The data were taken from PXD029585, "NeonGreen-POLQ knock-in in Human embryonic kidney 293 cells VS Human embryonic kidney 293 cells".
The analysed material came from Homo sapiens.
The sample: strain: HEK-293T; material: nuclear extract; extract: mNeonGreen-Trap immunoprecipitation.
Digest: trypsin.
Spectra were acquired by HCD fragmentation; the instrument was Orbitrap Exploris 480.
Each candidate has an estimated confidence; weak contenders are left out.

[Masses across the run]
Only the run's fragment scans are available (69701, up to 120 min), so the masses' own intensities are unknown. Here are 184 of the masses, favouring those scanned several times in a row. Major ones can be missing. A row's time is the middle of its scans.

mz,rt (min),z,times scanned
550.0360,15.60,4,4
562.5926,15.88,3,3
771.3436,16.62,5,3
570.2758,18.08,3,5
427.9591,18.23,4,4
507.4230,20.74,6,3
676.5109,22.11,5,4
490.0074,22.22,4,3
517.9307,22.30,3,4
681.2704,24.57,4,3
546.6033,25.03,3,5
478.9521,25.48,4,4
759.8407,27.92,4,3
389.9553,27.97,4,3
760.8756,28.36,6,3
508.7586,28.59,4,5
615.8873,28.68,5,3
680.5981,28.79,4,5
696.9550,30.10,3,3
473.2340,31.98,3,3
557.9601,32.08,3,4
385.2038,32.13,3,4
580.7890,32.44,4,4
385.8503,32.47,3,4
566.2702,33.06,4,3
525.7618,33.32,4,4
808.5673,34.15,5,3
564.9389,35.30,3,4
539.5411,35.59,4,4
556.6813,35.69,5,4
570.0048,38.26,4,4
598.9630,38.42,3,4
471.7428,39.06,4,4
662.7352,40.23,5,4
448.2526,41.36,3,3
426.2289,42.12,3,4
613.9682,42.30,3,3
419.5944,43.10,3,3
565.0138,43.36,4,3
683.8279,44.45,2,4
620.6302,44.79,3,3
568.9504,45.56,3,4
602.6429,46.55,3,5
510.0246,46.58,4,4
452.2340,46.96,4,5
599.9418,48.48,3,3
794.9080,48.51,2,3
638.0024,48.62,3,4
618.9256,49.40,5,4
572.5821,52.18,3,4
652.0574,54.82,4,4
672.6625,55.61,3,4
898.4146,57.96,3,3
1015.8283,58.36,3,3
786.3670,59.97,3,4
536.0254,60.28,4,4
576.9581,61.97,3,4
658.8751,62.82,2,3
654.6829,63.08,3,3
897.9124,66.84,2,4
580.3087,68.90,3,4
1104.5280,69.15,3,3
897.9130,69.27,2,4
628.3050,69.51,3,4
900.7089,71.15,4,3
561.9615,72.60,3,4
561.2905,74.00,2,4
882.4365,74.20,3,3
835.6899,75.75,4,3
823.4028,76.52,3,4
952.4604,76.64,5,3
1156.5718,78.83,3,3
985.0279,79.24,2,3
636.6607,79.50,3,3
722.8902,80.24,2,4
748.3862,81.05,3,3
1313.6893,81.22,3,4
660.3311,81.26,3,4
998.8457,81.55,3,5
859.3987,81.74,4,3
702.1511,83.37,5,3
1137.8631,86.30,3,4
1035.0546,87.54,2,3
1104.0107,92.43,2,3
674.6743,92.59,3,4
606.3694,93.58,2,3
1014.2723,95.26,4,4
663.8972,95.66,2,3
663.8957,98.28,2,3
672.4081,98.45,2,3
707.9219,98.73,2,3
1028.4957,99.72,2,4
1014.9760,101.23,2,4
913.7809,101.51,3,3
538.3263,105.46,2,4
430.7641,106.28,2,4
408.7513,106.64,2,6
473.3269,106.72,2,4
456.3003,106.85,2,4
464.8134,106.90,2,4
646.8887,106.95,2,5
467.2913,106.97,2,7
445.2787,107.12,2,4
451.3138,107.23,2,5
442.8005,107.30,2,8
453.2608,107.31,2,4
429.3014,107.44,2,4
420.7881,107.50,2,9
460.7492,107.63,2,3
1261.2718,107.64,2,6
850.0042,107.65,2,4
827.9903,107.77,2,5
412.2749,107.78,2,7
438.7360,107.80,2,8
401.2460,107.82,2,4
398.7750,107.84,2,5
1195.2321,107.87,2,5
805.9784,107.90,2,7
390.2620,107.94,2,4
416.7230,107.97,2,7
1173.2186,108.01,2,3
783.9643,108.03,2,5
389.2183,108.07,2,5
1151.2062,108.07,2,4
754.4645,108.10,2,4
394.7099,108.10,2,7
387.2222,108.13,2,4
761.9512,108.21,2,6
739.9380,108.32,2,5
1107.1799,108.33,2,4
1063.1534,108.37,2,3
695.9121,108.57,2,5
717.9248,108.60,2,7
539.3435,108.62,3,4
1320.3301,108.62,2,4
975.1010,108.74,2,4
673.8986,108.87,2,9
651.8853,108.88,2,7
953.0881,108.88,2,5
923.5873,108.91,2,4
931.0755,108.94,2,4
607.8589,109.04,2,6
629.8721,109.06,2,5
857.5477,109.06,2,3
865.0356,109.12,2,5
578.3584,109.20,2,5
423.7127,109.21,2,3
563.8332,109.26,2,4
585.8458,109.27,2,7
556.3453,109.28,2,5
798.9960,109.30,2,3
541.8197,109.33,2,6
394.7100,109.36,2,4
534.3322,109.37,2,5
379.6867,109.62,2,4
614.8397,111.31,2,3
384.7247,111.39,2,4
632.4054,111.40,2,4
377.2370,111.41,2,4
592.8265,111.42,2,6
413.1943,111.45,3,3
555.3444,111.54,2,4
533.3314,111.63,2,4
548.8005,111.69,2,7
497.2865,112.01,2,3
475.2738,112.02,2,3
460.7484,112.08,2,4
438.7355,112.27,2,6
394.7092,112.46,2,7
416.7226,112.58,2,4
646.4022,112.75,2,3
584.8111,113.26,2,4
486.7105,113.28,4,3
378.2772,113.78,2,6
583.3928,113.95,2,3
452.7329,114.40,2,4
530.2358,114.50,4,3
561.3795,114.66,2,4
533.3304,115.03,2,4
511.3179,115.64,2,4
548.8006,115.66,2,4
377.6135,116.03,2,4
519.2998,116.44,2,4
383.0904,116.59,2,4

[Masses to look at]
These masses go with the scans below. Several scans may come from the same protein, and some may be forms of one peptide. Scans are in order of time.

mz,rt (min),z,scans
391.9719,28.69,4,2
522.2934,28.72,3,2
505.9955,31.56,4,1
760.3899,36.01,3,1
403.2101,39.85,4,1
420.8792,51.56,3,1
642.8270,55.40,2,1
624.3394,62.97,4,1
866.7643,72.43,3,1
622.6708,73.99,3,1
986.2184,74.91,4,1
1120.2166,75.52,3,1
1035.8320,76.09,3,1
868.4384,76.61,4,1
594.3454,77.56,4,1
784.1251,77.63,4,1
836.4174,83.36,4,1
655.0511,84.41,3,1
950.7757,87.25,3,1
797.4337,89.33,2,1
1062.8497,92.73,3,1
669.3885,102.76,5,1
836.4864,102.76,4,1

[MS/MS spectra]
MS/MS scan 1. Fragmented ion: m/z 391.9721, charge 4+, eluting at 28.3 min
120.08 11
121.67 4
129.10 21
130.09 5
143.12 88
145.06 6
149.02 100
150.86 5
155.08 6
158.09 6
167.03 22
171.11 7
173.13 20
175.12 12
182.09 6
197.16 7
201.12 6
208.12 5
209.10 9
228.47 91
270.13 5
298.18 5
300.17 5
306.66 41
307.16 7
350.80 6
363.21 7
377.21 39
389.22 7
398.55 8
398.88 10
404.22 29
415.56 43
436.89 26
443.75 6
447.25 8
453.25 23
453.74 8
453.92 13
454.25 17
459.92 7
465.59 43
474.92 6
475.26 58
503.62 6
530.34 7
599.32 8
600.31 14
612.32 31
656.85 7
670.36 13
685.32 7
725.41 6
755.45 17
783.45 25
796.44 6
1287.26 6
Interpretation: GIGRGTVQALHATGAR
Confidence: 90%
Marked peaks: a2 (143.12); y1-17 (158.09); b2 (171.11); y1 (175.12); y6(2+) (306.66); y7(2+) (363.21); y4 (404.22); y9-17(2+) (454.25); y14(3+) (465.59); y5 (475.26); y6 (612.32); y7 (725.41); y8 (796.44)

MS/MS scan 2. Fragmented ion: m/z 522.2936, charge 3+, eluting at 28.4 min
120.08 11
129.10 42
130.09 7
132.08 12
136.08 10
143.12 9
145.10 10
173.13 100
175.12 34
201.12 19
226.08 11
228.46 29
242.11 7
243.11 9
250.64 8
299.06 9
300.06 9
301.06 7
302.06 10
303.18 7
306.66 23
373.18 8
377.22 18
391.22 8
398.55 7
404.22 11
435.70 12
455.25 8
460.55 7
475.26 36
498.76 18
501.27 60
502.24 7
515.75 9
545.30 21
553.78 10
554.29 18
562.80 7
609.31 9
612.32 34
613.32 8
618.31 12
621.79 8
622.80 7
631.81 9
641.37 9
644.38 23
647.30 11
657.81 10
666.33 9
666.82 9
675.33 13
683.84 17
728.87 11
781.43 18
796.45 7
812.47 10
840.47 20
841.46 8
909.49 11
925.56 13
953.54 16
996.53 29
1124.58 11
Same neutral mass as scan 1, at another charge and at about the same time. Shared peaks include that scan's y1, y4, y5, y6, y6(2+) and y8.
Interpretation: GIGRGTVQALHATGAR
Confidence: 99%
Marked peaks: a2 (143.12); y1 (175.12); y3 (303.18); y6(2+) (306.66); y4 (404.22); y5 (475.26); y6 (612.32); b7 (641.37); y8 (796.45); a9 (812.47); b9 (840.47); a10 (925.56); b10 (953.54)
Apparently also in the isolation window: SINQQSGAHVELQR (3+), giving b2 (201.12); y4 (545.30); y5 (644.38); y6 (781.43); y8 (909.49); y9 (996.53); y10 (1124.58)

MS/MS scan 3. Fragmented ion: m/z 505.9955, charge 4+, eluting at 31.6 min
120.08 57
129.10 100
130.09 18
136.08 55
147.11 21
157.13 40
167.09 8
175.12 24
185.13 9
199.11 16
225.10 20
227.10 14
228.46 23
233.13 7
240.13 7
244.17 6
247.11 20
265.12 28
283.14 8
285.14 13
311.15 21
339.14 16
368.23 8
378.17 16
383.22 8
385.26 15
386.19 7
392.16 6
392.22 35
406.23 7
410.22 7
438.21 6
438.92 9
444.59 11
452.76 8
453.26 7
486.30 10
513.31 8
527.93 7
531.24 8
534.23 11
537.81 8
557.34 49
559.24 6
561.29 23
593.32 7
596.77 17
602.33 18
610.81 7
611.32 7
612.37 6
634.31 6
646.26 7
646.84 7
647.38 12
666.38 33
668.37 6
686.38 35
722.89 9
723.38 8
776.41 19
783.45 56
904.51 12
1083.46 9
Interpretation: EYFHSHVSGGHPEATPLR
Confidence: 99%
Marked peaks: imm. F (120.08); imm. Y (136.08); y1 (175.12); int TP (199.11); int HS (225.10); int PE (227.10); a2 (265.12); int FH (285.14); int SGGH (339.14); y3-17 (368.23); y7-18(2+) (383.22); y3 (385.26); b6-18(2+) (392.16); y7(2+) (392.22); y4 (486.30); y15(3+) (527.93); y5 (557.34); b4-18 (559.24); y11(2+) (561.29); b5-18 (646.26); y6-18 (668.37); y6 (686.38); b10-18 (1083.46)
Apparently also in the isolation window: ALKEAVKEIQTSAK (3+), giving y1 (147.11); b2 (185.13); y4 (406.23); b5 (513.31); b6 (612.37); y7 (776.41); y8 (904.51)

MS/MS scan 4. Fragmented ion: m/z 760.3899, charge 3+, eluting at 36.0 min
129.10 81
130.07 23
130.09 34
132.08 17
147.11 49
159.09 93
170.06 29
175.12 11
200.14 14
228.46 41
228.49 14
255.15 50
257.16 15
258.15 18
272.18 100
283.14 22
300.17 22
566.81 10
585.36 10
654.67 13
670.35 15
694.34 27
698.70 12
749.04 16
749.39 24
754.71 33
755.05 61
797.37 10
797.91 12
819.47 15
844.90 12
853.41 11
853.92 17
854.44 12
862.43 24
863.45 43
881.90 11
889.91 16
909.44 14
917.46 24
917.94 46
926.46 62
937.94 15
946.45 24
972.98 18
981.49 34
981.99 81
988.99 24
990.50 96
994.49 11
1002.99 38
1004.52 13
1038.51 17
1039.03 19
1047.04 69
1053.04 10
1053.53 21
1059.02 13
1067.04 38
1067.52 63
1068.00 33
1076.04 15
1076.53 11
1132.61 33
Interpretation: WLQQEEEERRHQELLQK
Confidence: 99%
Marked peaks: y1-18 (129.10); y1-17 (130.09); y1 (147.11); imm. W (159.09); y2-18 (257.16); y2-17 (258.15); a2 (272.18); b2 (300.17); parent-17(3+) (754.71); parent-17(3+) iso1 (755.05); y12(2+) (797.91); y13-17(2+) (853.92); y13(2+) (862.43); b13(2+) (889.91); y14-18(2+) (917.46); y14-17(2+) (917.94); y14(2+) (926.46); b14-17(2+) (937.94); b14(2+) (946.45); y15-18(2+) (981.49); y15-17(2+) (981.99); y15(2+) (990.50); b15-17(2+) (994.49); b15(2+) (1002.99); y16-17(2+) (1038.51); y16(2+) (1047.04); b16(2+) (1067.04)

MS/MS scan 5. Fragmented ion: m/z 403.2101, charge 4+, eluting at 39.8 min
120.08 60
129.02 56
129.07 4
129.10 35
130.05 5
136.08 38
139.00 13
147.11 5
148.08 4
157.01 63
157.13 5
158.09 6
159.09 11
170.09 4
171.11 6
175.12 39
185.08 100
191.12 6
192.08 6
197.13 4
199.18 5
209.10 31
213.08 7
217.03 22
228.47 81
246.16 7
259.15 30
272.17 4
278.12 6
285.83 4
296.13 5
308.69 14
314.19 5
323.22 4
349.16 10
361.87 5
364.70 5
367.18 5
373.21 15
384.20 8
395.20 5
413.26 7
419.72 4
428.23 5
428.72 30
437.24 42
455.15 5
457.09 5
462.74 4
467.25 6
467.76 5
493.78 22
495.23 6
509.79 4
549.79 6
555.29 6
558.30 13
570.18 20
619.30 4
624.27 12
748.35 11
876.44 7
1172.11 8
Interpretation: AHSAQELQEWVRR
Confidence: 99%
Marked peaks: y1-17 (158.09); imm. W (159.09); y1 (175.12); b2 (209.10); b3-18 (278.12); b3 (296.13); y4(2+) (308.69); y2-17 (314.19); b4-18 (349.16); b4 (367.18); y5(2+) (373.21); y3-17 (413.26); y6-18(2+) (428.23); y6-17(2+) (428.72); y6(2+) (437.24); y7(2+) (493.78); b5 (495.23); y8-17(2+) (549.79); y8(2+) (558.30); b6 (624.27)

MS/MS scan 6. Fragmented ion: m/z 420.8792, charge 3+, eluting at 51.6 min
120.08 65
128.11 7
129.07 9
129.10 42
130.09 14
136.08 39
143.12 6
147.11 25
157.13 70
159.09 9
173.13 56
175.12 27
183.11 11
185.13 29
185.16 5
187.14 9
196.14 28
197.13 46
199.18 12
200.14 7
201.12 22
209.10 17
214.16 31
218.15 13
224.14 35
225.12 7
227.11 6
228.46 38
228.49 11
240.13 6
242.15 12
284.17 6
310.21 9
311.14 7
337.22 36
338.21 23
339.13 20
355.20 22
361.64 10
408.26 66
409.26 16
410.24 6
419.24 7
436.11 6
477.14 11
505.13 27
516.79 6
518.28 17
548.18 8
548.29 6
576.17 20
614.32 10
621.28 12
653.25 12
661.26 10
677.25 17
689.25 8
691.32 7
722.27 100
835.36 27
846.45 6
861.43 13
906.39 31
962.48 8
Interpretation: unassigned

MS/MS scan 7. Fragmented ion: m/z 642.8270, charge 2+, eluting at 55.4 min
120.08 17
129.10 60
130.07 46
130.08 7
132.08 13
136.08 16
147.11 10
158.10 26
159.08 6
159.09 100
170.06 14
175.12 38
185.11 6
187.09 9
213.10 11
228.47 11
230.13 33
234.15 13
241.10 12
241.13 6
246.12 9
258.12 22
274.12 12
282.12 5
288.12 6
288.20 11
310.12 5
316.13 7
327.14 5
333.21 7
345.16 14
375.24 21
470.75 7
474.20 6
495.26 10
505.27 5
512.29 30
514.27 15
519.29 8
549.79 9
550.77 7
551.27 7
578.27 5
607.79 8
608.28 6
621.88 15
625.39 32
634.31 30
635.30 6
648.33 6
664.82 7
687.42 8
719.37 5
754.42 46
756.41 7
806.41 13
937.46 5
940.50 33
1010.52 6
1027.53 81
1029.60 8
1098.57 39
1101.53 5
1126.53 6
Interpretation: WASWELHSLR
Confidence: 99%
Marked peaks: int AS (159.08); imm. W (159.09); y1 (175.12); a2 (230.13); int SW-28 (246.12); b2 (258.12); int SW (274.12); y2 (288.20); int WE (316.13); b3-18 (327.14); b3 (345.16); y3 (375.24); y7(2+) (470.75); int ASWE (474.20); y4-17 (495.26); y8-18(2+) (505.27); y4 (512.29); y8(2+) (514.27); y9(2+) (549.79); parent-17(2+) (634.31); y6 (754.42); y7 (940.50); y8 (1027.53); y9 (1098.57)

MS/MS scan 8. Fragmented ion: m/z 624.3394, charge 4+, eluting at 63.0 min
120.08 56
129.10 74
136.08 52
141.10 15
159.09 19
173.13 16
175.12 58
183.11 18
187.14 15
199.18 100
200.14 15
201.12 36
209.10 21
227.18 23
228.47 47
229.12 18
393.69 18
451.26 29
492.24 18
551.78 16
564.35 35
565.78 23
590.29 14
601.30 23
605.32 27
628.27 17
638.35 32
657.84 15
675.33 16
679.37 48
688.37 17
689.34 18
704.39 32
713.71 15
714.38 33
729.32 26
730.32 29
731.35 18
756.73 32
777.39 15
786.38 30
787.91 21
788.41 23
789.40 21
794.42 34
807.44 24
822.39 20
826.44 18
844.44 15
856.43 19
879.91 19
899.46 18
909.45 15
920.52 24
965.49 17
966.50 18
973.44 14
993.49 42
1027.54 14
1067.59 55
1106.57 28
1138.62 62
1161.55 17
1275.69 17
Interpretation: LLESRPFPAAHHAFLQDLYLR
Confidence: 99%
Marked peaks: imm. F (120.08); imm. Y (136.08); y1 (175.12); a2 (199.18); int DL-28 (201.12); int AH (209.10); b2 (227.18); int DL (229.12); y3 (451.26); y4 (564.35); y10(2+) (638.35); y5 (679.37); y18(3+) (713.71); b13(2+) (714.38); y19(3+) (756.73); b14(2+) (787.91); b14(2+) iso1 (788.41); y20(3+) (794.42); y6 (807.44); y14(2+) (826.44); y7 (920.52); y8 (1067.59); y9 (1138.62); y10 (1275.69)

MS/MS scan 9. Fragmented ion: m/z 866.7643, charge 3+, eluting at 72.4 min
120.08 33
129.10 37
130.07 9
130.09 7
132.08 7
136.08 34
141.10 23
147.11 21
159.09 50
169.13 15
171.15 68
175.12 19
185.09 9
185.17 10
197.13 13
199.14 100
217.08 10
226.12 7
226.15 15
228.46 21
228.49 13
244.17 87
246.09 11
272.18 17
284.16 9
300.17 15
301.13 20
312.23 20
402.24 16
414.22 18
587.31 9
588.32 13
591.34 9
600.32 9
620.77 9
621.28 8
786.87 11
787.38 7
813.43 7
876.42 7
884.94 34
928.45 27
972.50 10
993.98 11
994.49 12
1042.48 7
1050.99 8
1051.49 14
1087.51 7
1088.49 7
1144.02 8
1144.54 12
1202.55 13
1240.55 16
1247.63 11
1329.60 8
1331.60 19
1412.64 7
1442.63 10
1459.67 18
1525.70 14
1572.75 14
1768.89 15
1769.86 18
Interpretation: VVIWNMSPVLQEDDEKDENIPK
Confidence: 99%
Marked peaks: y1-18 (129.10); y1-17 (130.09); y1 (147.11); imm. W (159.09); int PV-28 (169.13); a2 (171.15); int SP (185.09); int PV (197.13); b2 (199.14); y2-18 (226.15); y2 (244.17); int NM (246.09); int IW-28 (272.18); int SPV (284.16); int IW (300.17); int WN (301.13); b3 (312.23); int IWN (414.22); y13(2+) (786.87); y15-17(2+) (876.42); y15(2+) (884.94); y16(2+) (928.45); y8 (972.50); y17(2+) (993.98); y18-17(2+) (1042.48); y18(2+) (1050.99); y18(2+) iso1 (1051.49); y19(2+) (1144.02); y10 (1202.55); y11 (1331.60); y12-17 (1442.63); y12 (1459.67); y13 (1572.75); y15 (1768.89)

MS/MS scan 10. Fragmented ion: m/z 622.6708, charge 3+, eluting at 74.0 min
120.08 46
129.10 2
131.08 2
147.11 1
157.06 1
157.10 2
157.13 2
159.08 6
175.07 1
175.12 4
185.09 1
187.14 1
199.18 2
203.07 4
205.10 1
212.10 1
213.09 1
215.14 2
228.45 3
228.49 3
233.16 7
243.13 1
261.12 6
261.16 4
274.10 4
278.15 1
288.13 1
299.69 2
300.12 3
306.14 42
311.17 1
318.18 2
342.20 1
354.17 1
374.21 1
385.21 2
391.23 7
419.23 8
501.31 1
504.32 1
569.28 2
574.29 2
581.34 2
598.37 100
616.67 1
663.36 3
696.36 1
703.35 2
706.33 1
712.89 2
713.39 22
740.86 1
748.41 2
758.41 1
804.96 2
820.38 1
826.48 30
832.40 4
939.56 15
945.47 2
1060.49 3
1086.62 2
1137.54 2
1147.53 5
Interpretation: QELAVALIAGWGPGDGRR
Confidence: 90%
Marked peaks: y1 (175.12); y4-18(2+) (243.13); b3-17 (354.17); parent-18(3+) (616.67); y13(2+) (663.36); y7-18 (696.36); y14(2+) (712.89); y15(2+) (748.41); y16(2+) (804.96)

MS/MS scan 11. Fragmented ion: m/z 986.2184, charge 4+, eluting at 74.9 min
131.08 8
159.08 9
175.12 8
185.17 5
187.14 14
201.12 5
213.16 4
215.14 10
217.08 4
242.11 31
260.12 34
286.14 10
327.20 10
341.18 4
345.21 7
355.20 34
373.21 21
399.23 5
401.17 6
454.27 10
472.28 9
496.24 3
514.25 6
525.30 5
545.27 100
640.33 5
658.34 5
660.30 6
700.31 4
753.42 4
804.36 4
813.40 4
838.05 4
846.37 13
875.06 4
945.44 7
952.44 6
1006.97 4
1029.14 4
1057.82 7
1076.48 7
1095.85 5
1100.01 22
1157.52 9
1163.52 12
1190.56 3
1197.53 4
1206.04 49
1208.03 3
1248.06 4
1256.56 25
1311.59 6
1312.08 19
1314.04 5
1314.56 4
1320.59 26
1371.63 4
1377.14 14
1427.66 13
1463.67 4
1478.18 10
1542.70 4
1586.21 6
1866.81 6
Interpretation: SATIVADLSETTIQTPDGEERLGGEAHSMVWDPSGER
Confidence: 99%
Marked peaks: a2 (131.08); b2 (159.08); y1 (175.12); int IV-28 (185.17); int TI-28 (187.14); int LS (201.12); int IV (213.16); int TI (215.14); int SE (217.08); b3-18 (242.11); b3 (260.12); int VAD (286.14); a4 (345.21); b4-18 (355.20); b4 (373.21); int IVAD (399.23); b5-18 (454.27); b5 (472.28); b6-18 (525.30); y5 (545.27); b7-18 (640.33); b7 (658.34); y6 (660.30); b8-18 (753.42); y22(3+) (804.36); y23(3+) (838.05); y7 (846.37); y8 (945.44); y18(2+) (1006.97); y29(3+) (1057.82); y9 (1076.48); y20(2+) (1100.01); y21(2+) (1157.52); y10 (1163.52); y33(3+) (1190.56); y22-17(2+) (1197.53); y22(2+) (1206.04); y23-17(2+) (1248.06); y23(2+) (1256.56); y24-18(2+) (1311.59); y24-17(2+) (1312.08); y24(2+) (1320.59); y12 (1371.63); y25(2+) (1377.14); y26(2+) (1427.66); y27(2+) (1478.18); y28(2+) (1542.70); y29(2+) (1586.21)

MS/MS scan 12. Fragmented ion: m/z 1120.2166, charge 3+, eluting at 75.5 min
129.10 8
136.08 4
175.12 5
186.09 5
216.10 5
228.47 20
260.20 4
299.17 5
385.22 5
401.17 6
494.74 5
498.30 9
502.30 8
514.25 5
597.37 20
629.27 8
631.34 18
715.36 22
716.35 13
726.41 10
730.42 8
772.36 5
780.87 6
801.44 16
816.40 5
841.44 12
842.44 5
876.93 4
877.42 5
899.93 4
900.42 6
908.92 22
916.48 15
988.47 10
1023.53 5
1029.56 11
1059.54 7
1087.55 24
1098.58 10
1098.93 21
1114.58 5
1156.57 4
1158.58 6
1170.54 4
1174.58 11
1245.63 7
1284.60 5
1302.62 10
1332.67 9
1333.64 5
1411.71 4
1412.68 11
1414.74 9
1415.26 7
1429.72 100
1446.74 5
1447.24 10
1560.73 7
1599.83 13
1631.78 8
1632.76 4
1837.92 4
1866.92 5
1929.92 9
Interpretation: REVLVEDM[Oxidation]VSQEEAQGLPSSELDAVENQLK
Confidence: 99%
Marked peaks: y1-18 (129.10); int QG (186.09); int SQ (216.10); y2 (260.20); int QGL (299.17); b3 (385.22); int PSSE (401.17); b8(2+) (494.74); b4 (498.30); y4 (502.30); int PSSEL (514.25); b5 (597.37); int PSSELD (629.27); y5 (631.34); y13(2+) (715.36); b12(2+) (716.35); b6 (726.41); y6 (730.42); b13-17(2+) (772.36); b13(2+) (780.87); y7 (801.44); b14(2+) (816.40); b7 (841.44); b16-18(2+) (899.93); b16-17(2+) (900.42); b16(2+) (908.92); y8 (916.48); b8 (988.47); y9 (1029.56); b9 (1087.55); b10-18 (1156.57); y10 (1158.58); b10 (1174.58); y11 (1245.63); b11-18 (1284.60); b11 (1302.62); y12 (1332.67); y13-18 (1411.71); y13-17 (1412.68); y13 (1429.72); b13 (1560.73); y15 (1599.83); b14 (1631.78); b17 (1929.92)

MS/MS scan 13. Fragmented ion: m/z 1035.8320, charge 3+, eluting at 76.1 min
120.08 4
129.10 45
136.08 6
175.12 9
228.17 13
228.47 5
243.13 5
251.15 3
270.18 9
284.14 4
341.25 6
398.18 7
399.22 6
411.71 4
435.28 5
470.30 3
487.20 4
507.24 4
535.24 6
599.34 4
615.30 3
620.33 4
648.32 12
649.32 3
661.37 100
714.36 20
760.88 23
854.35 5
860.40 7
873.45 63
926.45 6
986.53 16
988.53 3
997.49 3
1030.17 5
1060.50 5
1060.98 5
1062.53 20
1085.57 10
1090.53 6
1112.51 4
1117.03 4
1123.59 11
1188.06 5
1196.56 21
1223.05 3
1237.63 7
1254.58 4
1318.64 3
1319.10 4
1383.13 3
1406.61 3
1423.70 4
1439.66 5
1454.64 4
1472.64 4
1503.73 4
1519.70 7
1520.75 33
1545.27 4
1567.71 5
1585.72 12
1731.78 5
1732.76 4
Interpretation: VKLEEDPDGEEGSSIPWNHLPDPEIFR
Confidence: 99%
Marked peaks: imm. F (120.08); y1 (175.12); b2 (228.17); int LE (243.13); int HL (251.15); int PW (284.14); b3 (341.25); int PWN (398.18); y3 (435.28); b4 (470.30); int LEED (487.20); int PWNH (535.24); b5 (599.34); int PWNHL (648.32); y5 (661.37); b6 (714.36); y12(2+) (760.88); y7 (873.45); b8 (926.45); y8 (986.53); y17(2+) (997.49); parent-17(3+) (1030.17); b19(2+) (1060.50); y19(2+) (1090.53); b10 (1112.51); b20(2+) (1117.03); y9 (1123.59); y21-17(2+) (1188.06); y21(2+) (1196.56); b22(2+) (1223.05); y10 (1237.63); y24(2+) (1383.13); y11 (1423.70); y25(2+) (1439.66); b14-18 (1454.64); b14 (1472.64); y26(2+) (1503.73); y12 (1520.75); b15-18 (1567.71); b15 (1585.72)

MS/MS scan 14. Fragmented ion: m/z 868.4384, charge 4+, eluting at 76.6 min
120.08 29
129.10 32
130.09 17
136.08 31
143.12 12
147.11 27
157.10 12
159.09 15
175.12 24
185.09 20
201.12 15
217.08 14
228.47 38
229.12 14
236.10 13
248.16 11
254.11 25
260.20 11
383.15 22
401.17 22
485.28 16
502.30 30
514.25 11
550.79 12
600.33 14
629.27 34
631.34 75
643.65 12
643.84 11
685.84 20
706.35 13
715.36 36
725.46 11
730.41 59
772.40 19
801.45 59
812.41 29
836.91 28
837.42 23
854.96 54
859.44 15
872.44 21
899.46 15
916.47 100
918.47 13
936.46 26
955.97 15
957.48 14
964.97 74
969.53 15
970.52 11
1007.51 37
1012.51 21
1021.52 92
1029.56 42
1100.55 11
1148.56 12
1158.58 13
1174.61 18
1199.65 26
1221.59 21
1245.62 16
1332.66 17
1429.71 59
Compared with scan 12, the neutral mass is about 112.10 Da heavier. Shared peaks include scan 12's y7, y8, y9, y10, y11, y12, y13 and y13(2+). Shifted by that mass, divided by the ion's charge: scan 12's b8(2+) to 550.79 (b9(2+) here), b9 to 1199.65 (b10 here), b12(2+) to 772.40 (b13(2+) here), b13(2+) to 836.91 (b14(2+) here), b14(2+) to 872.44 (b15(2+) here).
Interpretation: KREVLVEDMVSQEEAQGLPSSELDAVENQLK
Confidence: 99%
Marked peaks: y1-18 (129.10); y1-17 (130.09); y1 (147.11); int PS-28 (157.10); int PS (185.09); int EV-28 (201.12); int SE (217.08); int EV (229.12); b4-18(2+) (248.16); y2 (260.20); int PSSE (401.17); b8(2+) (485.28); y4 (502.30); int PSSEL (514.25); b9(2+) (550.79); b10(2+) (600.33); int PSSELD (629.27); y5 (631.34); b17(3+) (643.65); b11(2+) (643.84); y13-18(2+) (706.35); y13(2+) (715.36); b6 (725.46); y6 (730.41); b13(2+) (772.40); y7 (801.45); b14(2+) (836.91); b15(2+) (872.44); y8-17 (899.46); y8 (916.47); b16(2+) (936.46); b17-18(2+) (955.97); b17(2+) (964.97); b8 (969.53); b18-18(2+) (1012.51); b18(2+) (1021.52); y9 (1029.56); b21-17(2+) (1148.56); y10 (1158.58); b10 (1199.65); b22(2+) (1221.59); y11 (1245.62); y12 (1332.66); y13 (1429.71)

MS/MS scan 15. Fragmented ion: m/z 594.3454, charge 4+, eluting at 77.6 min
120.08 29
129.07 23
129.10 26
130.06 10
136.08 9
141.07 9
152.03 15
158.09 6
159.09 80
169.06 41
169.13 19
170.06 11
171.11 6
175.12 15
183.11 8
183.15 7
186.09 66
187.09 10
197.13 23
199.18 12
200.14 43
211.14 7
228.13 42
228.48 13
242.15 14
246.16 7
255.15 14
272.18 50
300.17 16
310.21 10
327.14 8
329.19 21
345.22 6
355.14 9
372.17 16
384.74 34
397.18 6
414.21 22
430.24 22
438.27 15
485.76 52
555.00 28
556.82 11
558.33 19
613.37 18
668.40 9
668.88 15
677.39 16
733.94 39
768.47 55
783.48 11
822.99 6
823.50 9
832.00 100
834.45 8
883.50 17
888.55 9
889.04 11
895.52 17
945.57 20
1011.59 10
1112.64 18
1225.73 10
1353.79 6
Interpretation: GQWINLPVLQLTKDPLKTPGR
Confidence: 99%
Marked peaks: a2 (158.09); imm. W (159.09); b2-17 (169.06); int PV-28 (169.13); y1 (175.12); int LP-28 (183.15); b2 (186.09); b2 iso1 (187.09); int PV (197.13); int IN-28 (200.14); int LP (211.14); int IN (228.13); int LQ (242.15); int WI-28 (272.18); int WI (300.17); int LPV (310.21); y3 (329.19); b3-17 (355.14); b3 (372.17); y7(2+) (384.74); int WIN (414.21); y4 (430.24); int INLP (438.27); y15(3+) (555.00); y10(2+) (556.82); y5 (558.33); y11(2+) (613.37); y12-17(2+) (668.88); y12(2+) (677.39); y13(2+) (733.94); y7 (768.47); y14(2+) (783.48); y15-18(2+) (822.99); y15-18(2+) iso1 (823.50); y15(2+) (832.00); y8 (883.50); y16(2+) (888.55); y17(2+) (945.57); y9 (1011.59); y10 (1112.64); y11 (1225.73); y12 (1353.79)

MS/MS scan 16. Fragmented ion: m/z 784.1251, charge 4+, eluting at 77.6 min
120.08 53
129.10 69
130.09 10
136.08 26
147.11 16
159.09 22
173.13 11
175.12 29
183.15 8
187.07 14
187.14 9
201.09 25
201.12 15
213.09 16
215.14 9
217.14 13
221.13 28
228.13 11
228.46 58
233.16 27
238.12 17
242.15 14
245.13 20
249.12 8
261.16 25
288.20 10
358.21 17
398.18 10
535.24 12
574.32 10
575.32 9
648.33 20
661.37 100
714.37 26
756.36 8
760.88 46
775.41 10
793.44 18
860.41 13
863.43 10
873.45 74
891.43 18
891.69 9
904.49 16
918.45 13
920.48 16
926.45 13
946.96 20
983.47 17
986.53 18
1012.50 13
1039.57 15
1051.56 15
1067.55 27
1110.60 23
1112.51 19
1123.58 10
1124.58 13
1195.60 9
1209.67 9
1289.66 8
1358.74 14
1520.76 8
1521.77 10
Interpretation: VKLEEDPDGEEGS[Formyl]SIPWNHLPDPEIFR
Confidence: 20%
Other contenders: VKLEEDPDGEEGSS[Formyl]IPWNHLPDPEIFR (prob. 20%); something unlisted (prob. 60%)
Marked peaks, taking the likeliest candidate: imm. F (120.08); imm. W (159.09); y1 (175.12); int PWN (398.18); int PWNH (535.24); int PWNHL (648.33); y5 (661.37); b6 (714.37); y12(2+) (760.88); y7 (873.45); y15(2+) (918.45); b8 (926.45); y16(2+) (946.96); b9 (983.47); y8 (986.53); b10 (1112.51); y9 (1123.58); y9 iso1 (1124.58); y12 (1520.76); y12 iso1 (1521.77)

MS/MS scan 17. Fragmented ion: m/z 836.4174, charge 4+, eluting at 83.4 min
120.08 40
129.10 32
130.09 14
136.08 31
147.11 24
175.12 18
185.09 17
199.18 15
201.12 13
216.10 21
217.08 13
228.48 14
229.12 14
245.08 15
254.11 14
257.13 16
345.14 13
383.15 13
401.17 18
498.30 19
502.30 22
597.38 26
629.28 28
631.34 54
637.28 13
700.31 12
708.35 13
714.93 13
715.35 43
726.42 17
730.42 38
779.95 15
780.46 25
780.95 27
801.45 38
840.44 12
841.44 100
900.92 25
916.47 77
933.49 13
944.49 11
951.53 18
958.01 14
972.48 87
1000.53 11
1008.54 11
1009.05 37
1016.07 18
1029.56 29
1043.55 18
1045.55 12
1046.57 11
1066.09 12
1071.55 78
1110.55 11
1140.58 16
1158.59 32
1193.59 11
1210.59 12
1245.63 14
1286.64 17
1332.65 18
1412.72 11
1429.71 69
Against scan 12, the neutral mass is about 15.99 Da lighter. Recurring here: scan 12's y6, y7, y8, y9, y11, y12, y13 and y13(2+). Moved by the same mass, divided by the ion's charge: that scan's b8 to 972.48, b9 to 1071.55, b10 to 1158.59, b11 to 1286.64, b12(2+) to 708.35.
Interpretation: REVLVEDMVSQEEAQGLPSSELDAVENQLK
Confidence: 99%
Marked peaks: y1-18 (129.10); y1-17 (130.09); y1 (147.11); int PS (185.09); int EV-28 (201.12); int SQ (216.10); int SE (217.08); int EV (229.12); int ED (245.08); int AQG (257.13); int PSSE (401.17); b4 (498.30); y4 (502.30); int PSSELD (629.28); y5 (631.34); b12(2+) (708.35); y13(2+) (715.35); b6 (726.42); y6 (730.42); y7 (801.45); b7 (841.44); b16(2+) (900.92); y8 (916.47); a8 (944.49); b8 (972.48); y9 (1029.56); a9 (1043.55); b9 (1071.55); b10-18 (1140.58); b10 (1158.59); y11 (1245.63); b11 (1286.64); y12 (1332.65); y13 (1429.71)

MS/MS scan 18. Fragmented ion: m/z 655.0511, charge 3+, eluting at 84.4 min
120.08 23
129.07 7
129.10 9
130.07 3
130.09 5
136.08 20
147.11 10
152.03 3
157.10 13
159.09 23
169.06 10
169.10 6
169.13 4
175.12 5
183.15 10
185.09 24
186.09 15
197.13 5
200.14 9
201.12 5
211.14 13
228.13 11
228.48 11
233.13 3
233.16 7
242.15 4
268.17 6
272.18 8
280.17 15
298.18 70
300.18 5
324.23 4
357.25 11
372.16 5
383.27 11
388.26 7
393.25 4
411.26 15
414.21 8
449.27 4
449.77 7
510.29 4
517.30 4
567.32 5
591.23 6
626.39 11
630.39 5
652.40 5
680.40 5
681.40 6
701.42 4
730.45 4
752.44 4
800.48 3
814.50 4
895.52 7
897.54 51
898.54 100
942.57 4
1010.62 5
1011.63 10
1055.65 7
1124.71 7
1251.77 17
Against scan 15, this peptide measures about 411.22 Da lighter. Shared peaks include that scan's b2 and b3. Shifted by that mass: scan 15's y5 to 147.11 (y1 here), y7 to 357.25 (y3 here), y10 to 701.42 (y6 here), y11 to 814.50 (y7 here), y12 to 942.57 (y8 here).
Interpretation: GQWINLPVLQLTKDPLK
Confidence: 99%
Marked peaks: y1-18 (129.10); y1-17 (130.09); y1 (147.11); imm. W (159.09); b2-17 (169.06); b2 (186.09); y3 (357.25); b3 (372.16); y11(2+) (626.39); y6 (701.42); y7 (814.50); y8 (942.57); y9 (1055.65); y11 (1251.77)
Apparently also in the isolation window: SPLLPAVLEGLAK (2+), giving b2 (185.09); b3 (298.18); y4 (388.26); b4 (411.26); y9 (897.54); y10 (1010.62)

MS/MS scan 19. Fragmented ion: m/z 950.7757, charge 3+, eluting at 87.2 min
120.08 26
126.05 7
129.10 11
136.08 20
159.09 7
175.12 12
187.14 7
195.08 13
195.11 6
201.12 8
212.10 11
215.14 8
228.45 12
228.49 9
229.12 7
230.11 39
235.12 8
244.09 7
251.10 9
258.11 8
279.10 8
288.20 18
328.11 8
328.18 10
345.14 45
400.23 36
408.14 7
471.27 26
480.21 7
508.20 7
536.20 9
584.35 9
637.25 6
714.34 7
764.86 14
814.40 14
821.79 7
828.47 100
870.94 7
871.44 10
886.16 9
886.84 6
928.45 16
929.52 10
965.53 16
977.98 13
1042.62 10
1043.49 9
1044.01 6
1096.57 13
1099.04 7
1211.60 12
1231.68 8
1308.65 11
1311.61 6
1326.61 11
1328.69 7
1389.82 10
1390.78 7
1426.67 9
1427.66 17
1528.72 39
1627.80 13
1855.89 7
Interpretation: TQDYEQMVDLVTTDDMHPFLAPAGR
Confidence: 99%
Marked peaks: imm. F (120.08); imm. Y (136.08); y1 (175.12); int VT (201.12); b2-18 (212.10); int DL (229.12); b2 (230.11); int HP (235.12); int QD (244.09); int DY-28 (251.10); int EQ (258.11); int DY (279.10); b3-17 (328.11); int VDL (328.18); b3 (345.14); y4 (400.23); int DYE (408.14); y5 (471.27); a4 (480.21); b4 (508.20); int QDYE (536.20); y6 (584.35); b5 (637.25); y13(2+) (714.34); y14(2+) (764.86); y15(2+) (814.40); y8 (828.47); y16(2+) (870.94); y16(2+) iso1 (871.44); y17(2+) (928.45); y9 (965.53); y18(2+) (977.98); y19(2+) (1043.49); y10 (1096.57); y20-17(2+) (1099.04); y11 (1211.60); y12 (1326.61); y13 (1427.66); y14 (1528.72); y15 (1627.80); y17 (1855.89)

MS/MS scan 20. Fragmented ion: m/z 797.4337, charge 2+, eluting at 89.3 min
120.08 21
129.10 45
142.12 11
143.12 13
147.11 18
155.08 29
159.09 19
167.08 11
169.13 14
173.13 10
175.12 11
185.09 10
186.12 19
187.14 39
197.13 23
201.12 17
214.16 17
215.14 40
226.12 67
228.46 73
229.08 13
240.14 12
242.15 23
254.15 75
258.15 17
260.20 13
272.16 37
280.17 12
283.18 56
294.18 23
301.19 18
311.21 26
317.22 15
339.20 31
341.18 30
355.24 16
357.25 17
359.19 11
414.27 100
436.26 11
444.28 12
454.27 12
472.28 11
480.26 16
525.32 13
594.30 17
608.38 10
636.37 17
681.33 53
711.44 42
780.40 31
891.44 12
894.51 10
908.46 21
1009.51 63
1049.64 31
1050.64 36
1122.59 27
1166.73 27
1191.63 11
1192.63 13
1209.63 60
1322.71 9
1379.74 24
Interpretation: ITGLSLTQVSNWFK
Confidence: 50%
Other contenders: LTGLSLTQVSNWFK (prob. 50%)
Marked peaks, taking the likeliest candidate: imm. F (120.08); y1-18 (129.10); y1 (147.11); imm. W (159.09); int LS-28 (173.13); a2 (187.14); b2-18 (197.13); int LS (201.12); b2 (215.14); int GLS-18 (240.14); b3-18 (254.15); int GLS (258.15); b3 (272.16); y2 (294.18); int TGLS (359.19); a5 (444.28); b5-18 (454.27); b5 (472.28); y3 (480.26); y4 (594.30); y5 (681.33); y6 (780.40); y7-17 (891.44); y7 (908.46); y8 (1009.51); y9 (1122.59); y10-18 (1191.63); y10-18 iso1 (1192.63); y10 (1209.63); y11 (1322.71); y12 (1379.74)

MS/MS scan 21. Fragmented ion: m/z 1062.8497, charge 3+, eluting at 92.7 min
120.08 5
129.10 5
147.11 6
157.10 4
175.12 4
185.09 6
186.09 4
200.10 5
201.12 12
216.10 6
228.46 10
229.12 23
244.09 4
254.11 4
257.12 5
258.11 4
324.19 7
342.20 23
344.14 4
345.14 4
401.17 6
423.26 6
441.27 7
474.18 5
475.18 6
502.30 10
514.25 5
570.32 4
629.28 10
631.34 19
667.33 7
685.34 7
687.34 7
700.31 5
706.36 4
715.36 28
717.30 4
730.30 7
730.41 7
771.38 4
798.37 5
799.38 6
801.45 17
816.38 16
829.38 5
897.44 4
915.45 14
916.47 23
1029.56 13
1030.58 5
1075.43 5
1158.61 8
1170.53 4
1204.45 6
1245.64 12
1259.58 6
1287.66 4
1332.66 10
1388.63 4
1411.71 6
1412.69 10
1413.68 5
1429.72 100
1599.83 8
Compared with scan 17, the neutral mass is about 156.11 Da lighter. The peaks in common include that scan's y6, y7, y8, y9, y11, y12, y13 and y13(2+). Shifted by that mass: scan 17's b6 to 570.32 (b5 here), b7 to 685.34 (b6 here), b8 to 816.38 (b7 here), b9 to 915.45 (b8 here).
Interpretation: EVLVEDMVSQEEAQGLPSSELDAVENQLK
Confidence: 99%
Marked peaks: y1-18 (129.10); y1 (147.11); int PS-28 (157.10); int PS (185.09); int QG (186.09); int AQ (200.10); a2 (201.12); int SQ (216.10); b2 (229.12); int EN (244.09); int AQG (257.12); int QE (258.11); b3-18 (324.19); b3 (342.20); int VED (344.14); int SQE (345.14); int PSSE (401.17); b4-18 (423.26); b4 (441.27); int VEDM (475.18); y4 (502.30); int PSSEL (514.25); b5 (570.32); int PSSELD (629.28); y5 (631.34); b6-18 (667.33); b6 (685.34); y13-18(2+) (706.36); y13(2+) (715.36); y6 (730.41); b7-18 (798.37); y7 (801.45); b7 (816.38); b8-18 (897.44); b8 (915.45); y8 (916.47); y9 (1029.56); y10 (1158.61); y11 (1245.64); b11 (1259.58); y12 (1332.66); b12 (1388.63); y13-18 (1411.71); y13-17 (1412.69); y13 (1429.72); y15 (1599.83)

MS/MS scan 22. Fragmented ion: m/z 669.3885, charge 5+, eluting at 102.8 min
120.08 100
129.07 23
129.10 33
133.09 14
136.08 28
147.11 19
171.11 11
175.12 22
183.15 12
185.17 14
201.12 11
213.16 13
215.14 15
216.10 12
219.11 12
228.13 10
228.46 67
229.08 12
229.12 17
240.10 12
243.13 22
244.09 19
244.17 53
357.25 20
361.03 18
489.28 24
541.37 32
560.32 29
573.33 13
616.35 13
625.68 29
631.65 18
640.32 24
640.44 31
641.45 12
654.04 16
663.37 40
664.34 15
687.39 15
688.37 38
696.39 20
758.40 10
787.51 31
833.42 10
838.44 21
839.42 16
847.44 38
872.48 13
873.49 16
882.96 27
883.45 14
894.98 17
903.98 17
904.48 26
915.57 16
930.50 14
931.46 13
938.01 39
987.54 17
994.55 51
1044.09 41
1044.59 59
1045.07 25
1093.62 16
Interpretation: LWLRPETHTKEQILELVVLEQFVAILPK
Confidence: 90%
Marked peaks: imm. F (120.08); y1-18 (129.10); y1 (147.11); int VA (171.11); int LV-28 (185.17); int LV (213.16); int LE-28 (215.14); int LE (243.13); y2 (244.17); y3 (357.25); y5 (541.37); b15(3+) (625.68); y6 (640.44); b16(3+) (663.37); b17(3+) (696.39); y7 (787.51); b14(2+) (873.49); y8 (915.57); b15(2+) (938.01); b16(2+) (994.55); b17(2+) (1044.09); b17(2+) iso1 (1044.59); b18(2+) (1093.62)

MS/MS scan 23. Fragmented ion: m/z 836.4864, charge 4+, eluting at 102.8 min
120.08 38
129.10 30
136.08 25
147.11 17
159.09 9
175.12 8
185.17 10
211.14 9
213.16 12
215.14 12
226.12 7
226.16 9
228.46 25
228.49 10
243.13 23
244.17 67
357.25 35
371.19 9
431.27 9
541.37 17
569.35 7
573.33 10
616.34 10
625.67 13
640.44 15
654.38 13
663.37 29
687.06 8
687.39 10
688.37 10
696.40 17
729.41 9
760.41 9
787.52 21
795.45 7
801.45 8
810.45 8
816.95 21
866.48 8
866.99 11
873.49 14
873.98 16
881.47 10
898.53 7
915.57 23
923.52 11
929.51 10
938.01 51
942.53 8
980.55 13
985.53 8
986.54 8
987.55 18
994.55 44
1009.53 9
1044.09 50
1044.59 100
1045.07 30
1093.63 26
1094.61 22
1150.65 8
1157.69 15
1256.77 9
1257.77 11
Same neutral mass as scan 22, at another charge and at about the same time. The peaks in common include scan 22's b18(2+), y1, y2, y3, y5, y6, y7 and y8.
Interpretation: LWLRPETHTKEQILELVVLEQFVAILPK
Confidence: 99%
Marked peaks: imm. F (120.08); y1-18 (129.10); y1 (147.11); imm. W (159.09); int LV-28 (185.17); int LP (211.14); int LV (213.16); int LE-28 (215.14); y2-18 (226.16); int LE (243.13); y2 (244.17); y3 (357.25); int EQI (371.19); int FVAI (431.27); y5 (541.37); b4 (569.35); b15(3+) (625.67); y6 (640.44); b16(3+) (663.37); b17(3+) (696.40); b18(3+) (729.41); b12(2+) (760.41); y7 (787.52); b6 (795.45); b13(2+) (816.95); b14(2+) (873.49); y8-17 (898.53); y8 (915.57); b15-17(2+) (929.51); b15(2+) (938.01); b16-18(2+) (985.53); b16(2+) (994.55); b17(2+) (1044.09); y9 (1044.59); b18(2+) (1093.63); y10 (1157.69); y11 (1256.77); y11 iso1 (1257.77)

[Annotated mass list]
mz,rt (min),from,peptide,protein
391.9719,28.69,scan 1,GIGRGTVQALHATGAR,DCXR
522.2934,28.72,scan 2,GIGRGTVQALHATGAR,DCXR
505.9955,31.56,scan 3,EYFHSHVSGGHPEATPLR,HELZ2
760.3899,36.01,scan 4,WLQQEEEERRHQELLQK,INCENP
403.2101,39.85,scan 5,AHSAQELQEWVRR,HELZ2
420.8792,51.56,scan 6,unknown,-
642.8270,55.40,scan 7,WASWELHSLR,ZNF24
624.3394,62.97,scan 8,LLESRPFPAAHHAFLQDLYLR,SIX5
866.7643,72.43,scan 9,VVIWNMSPVLQEDDEKDENIPK,HIRA
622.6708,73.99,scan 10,QELAVALIAGWGPGDGRR,HELZ2
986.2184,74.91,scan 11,SATIVADLSETTIQTPDGEERLGGEAHSMVWDPSGER,AAAS
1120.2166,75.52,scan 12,REVLVEDM[Oxidation]VSQEEAQGLPSSELDAVENQLK,ZNF24
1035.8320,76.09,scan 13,VKLEEDPDGEEGSSIPWNHLPDPEIFR,ZNF24
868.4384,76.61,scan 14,KREVLVEDMVSQEEAQGLPSSELDAVENQLK,ZNF24
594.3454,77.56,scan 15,GQWINLPVLQLTKDPLKTPGR,AAAS
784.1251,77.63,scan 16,VKLEEDPDGEEGS[Formyl]SIPWNHLPDPEIFR (only a guess),"ZNF24, if the peptide is right"
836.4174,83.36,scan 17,REVLVEDMVSQEEAQGLPSSELDAVENQLK,ZNF24
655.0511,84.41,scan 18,GQWINLPVLQLTKDPLK,AAAS
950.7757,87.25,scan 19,TQDYEQMVDLVTTDDMHPFLAPAGR,HELZ2
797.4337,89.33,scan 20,ITGLSLTQVSNWFK (I or L uncertain),SIX5 (or a close relative)
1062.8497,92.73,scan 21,EVLVEDMVSQEEAQGLPSSELDAVENQLK,ZNF24
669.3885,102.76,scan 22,LWLRPETHTKEQILELVVLEQFVAILPK,ZNF24
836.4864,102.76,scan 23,LWLRPETHTKEQILELVVLEQFVAILPK,ZNF24

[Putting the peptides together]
- Scans 3, 5, 10 and 19: 4 peptides of 3'-5' exoribonuclease HELZ2 (HELZ2, Q9BYK8). These scans cover residues 353-365, 766-783, 832-849 and 1859-1883 of its 2896 residues.
- Scans 7, 12, 13, 14, 17, 21, 22 and 23: 6 peptides of Zinc finger protein 24 (ZNF24, P17028). These scans cover residues 26-52, 79-106 and 147-187 of its 368 residues. Scan 16 may belong here too.
- Scans 8 and 20: 2 peptides of Homeobox protein SIX5 (SIX5, Q8N196). These scans cover residues 146-166 and 237-250 of its 739 residues. 1 of the peptides could also come from a close relative.
- Scans 11, 15 and 18: 3 peptides of Aladin (AAAS, Q9NRG9). These scans cover residues 40-60 and 374-410 of its 546 residues.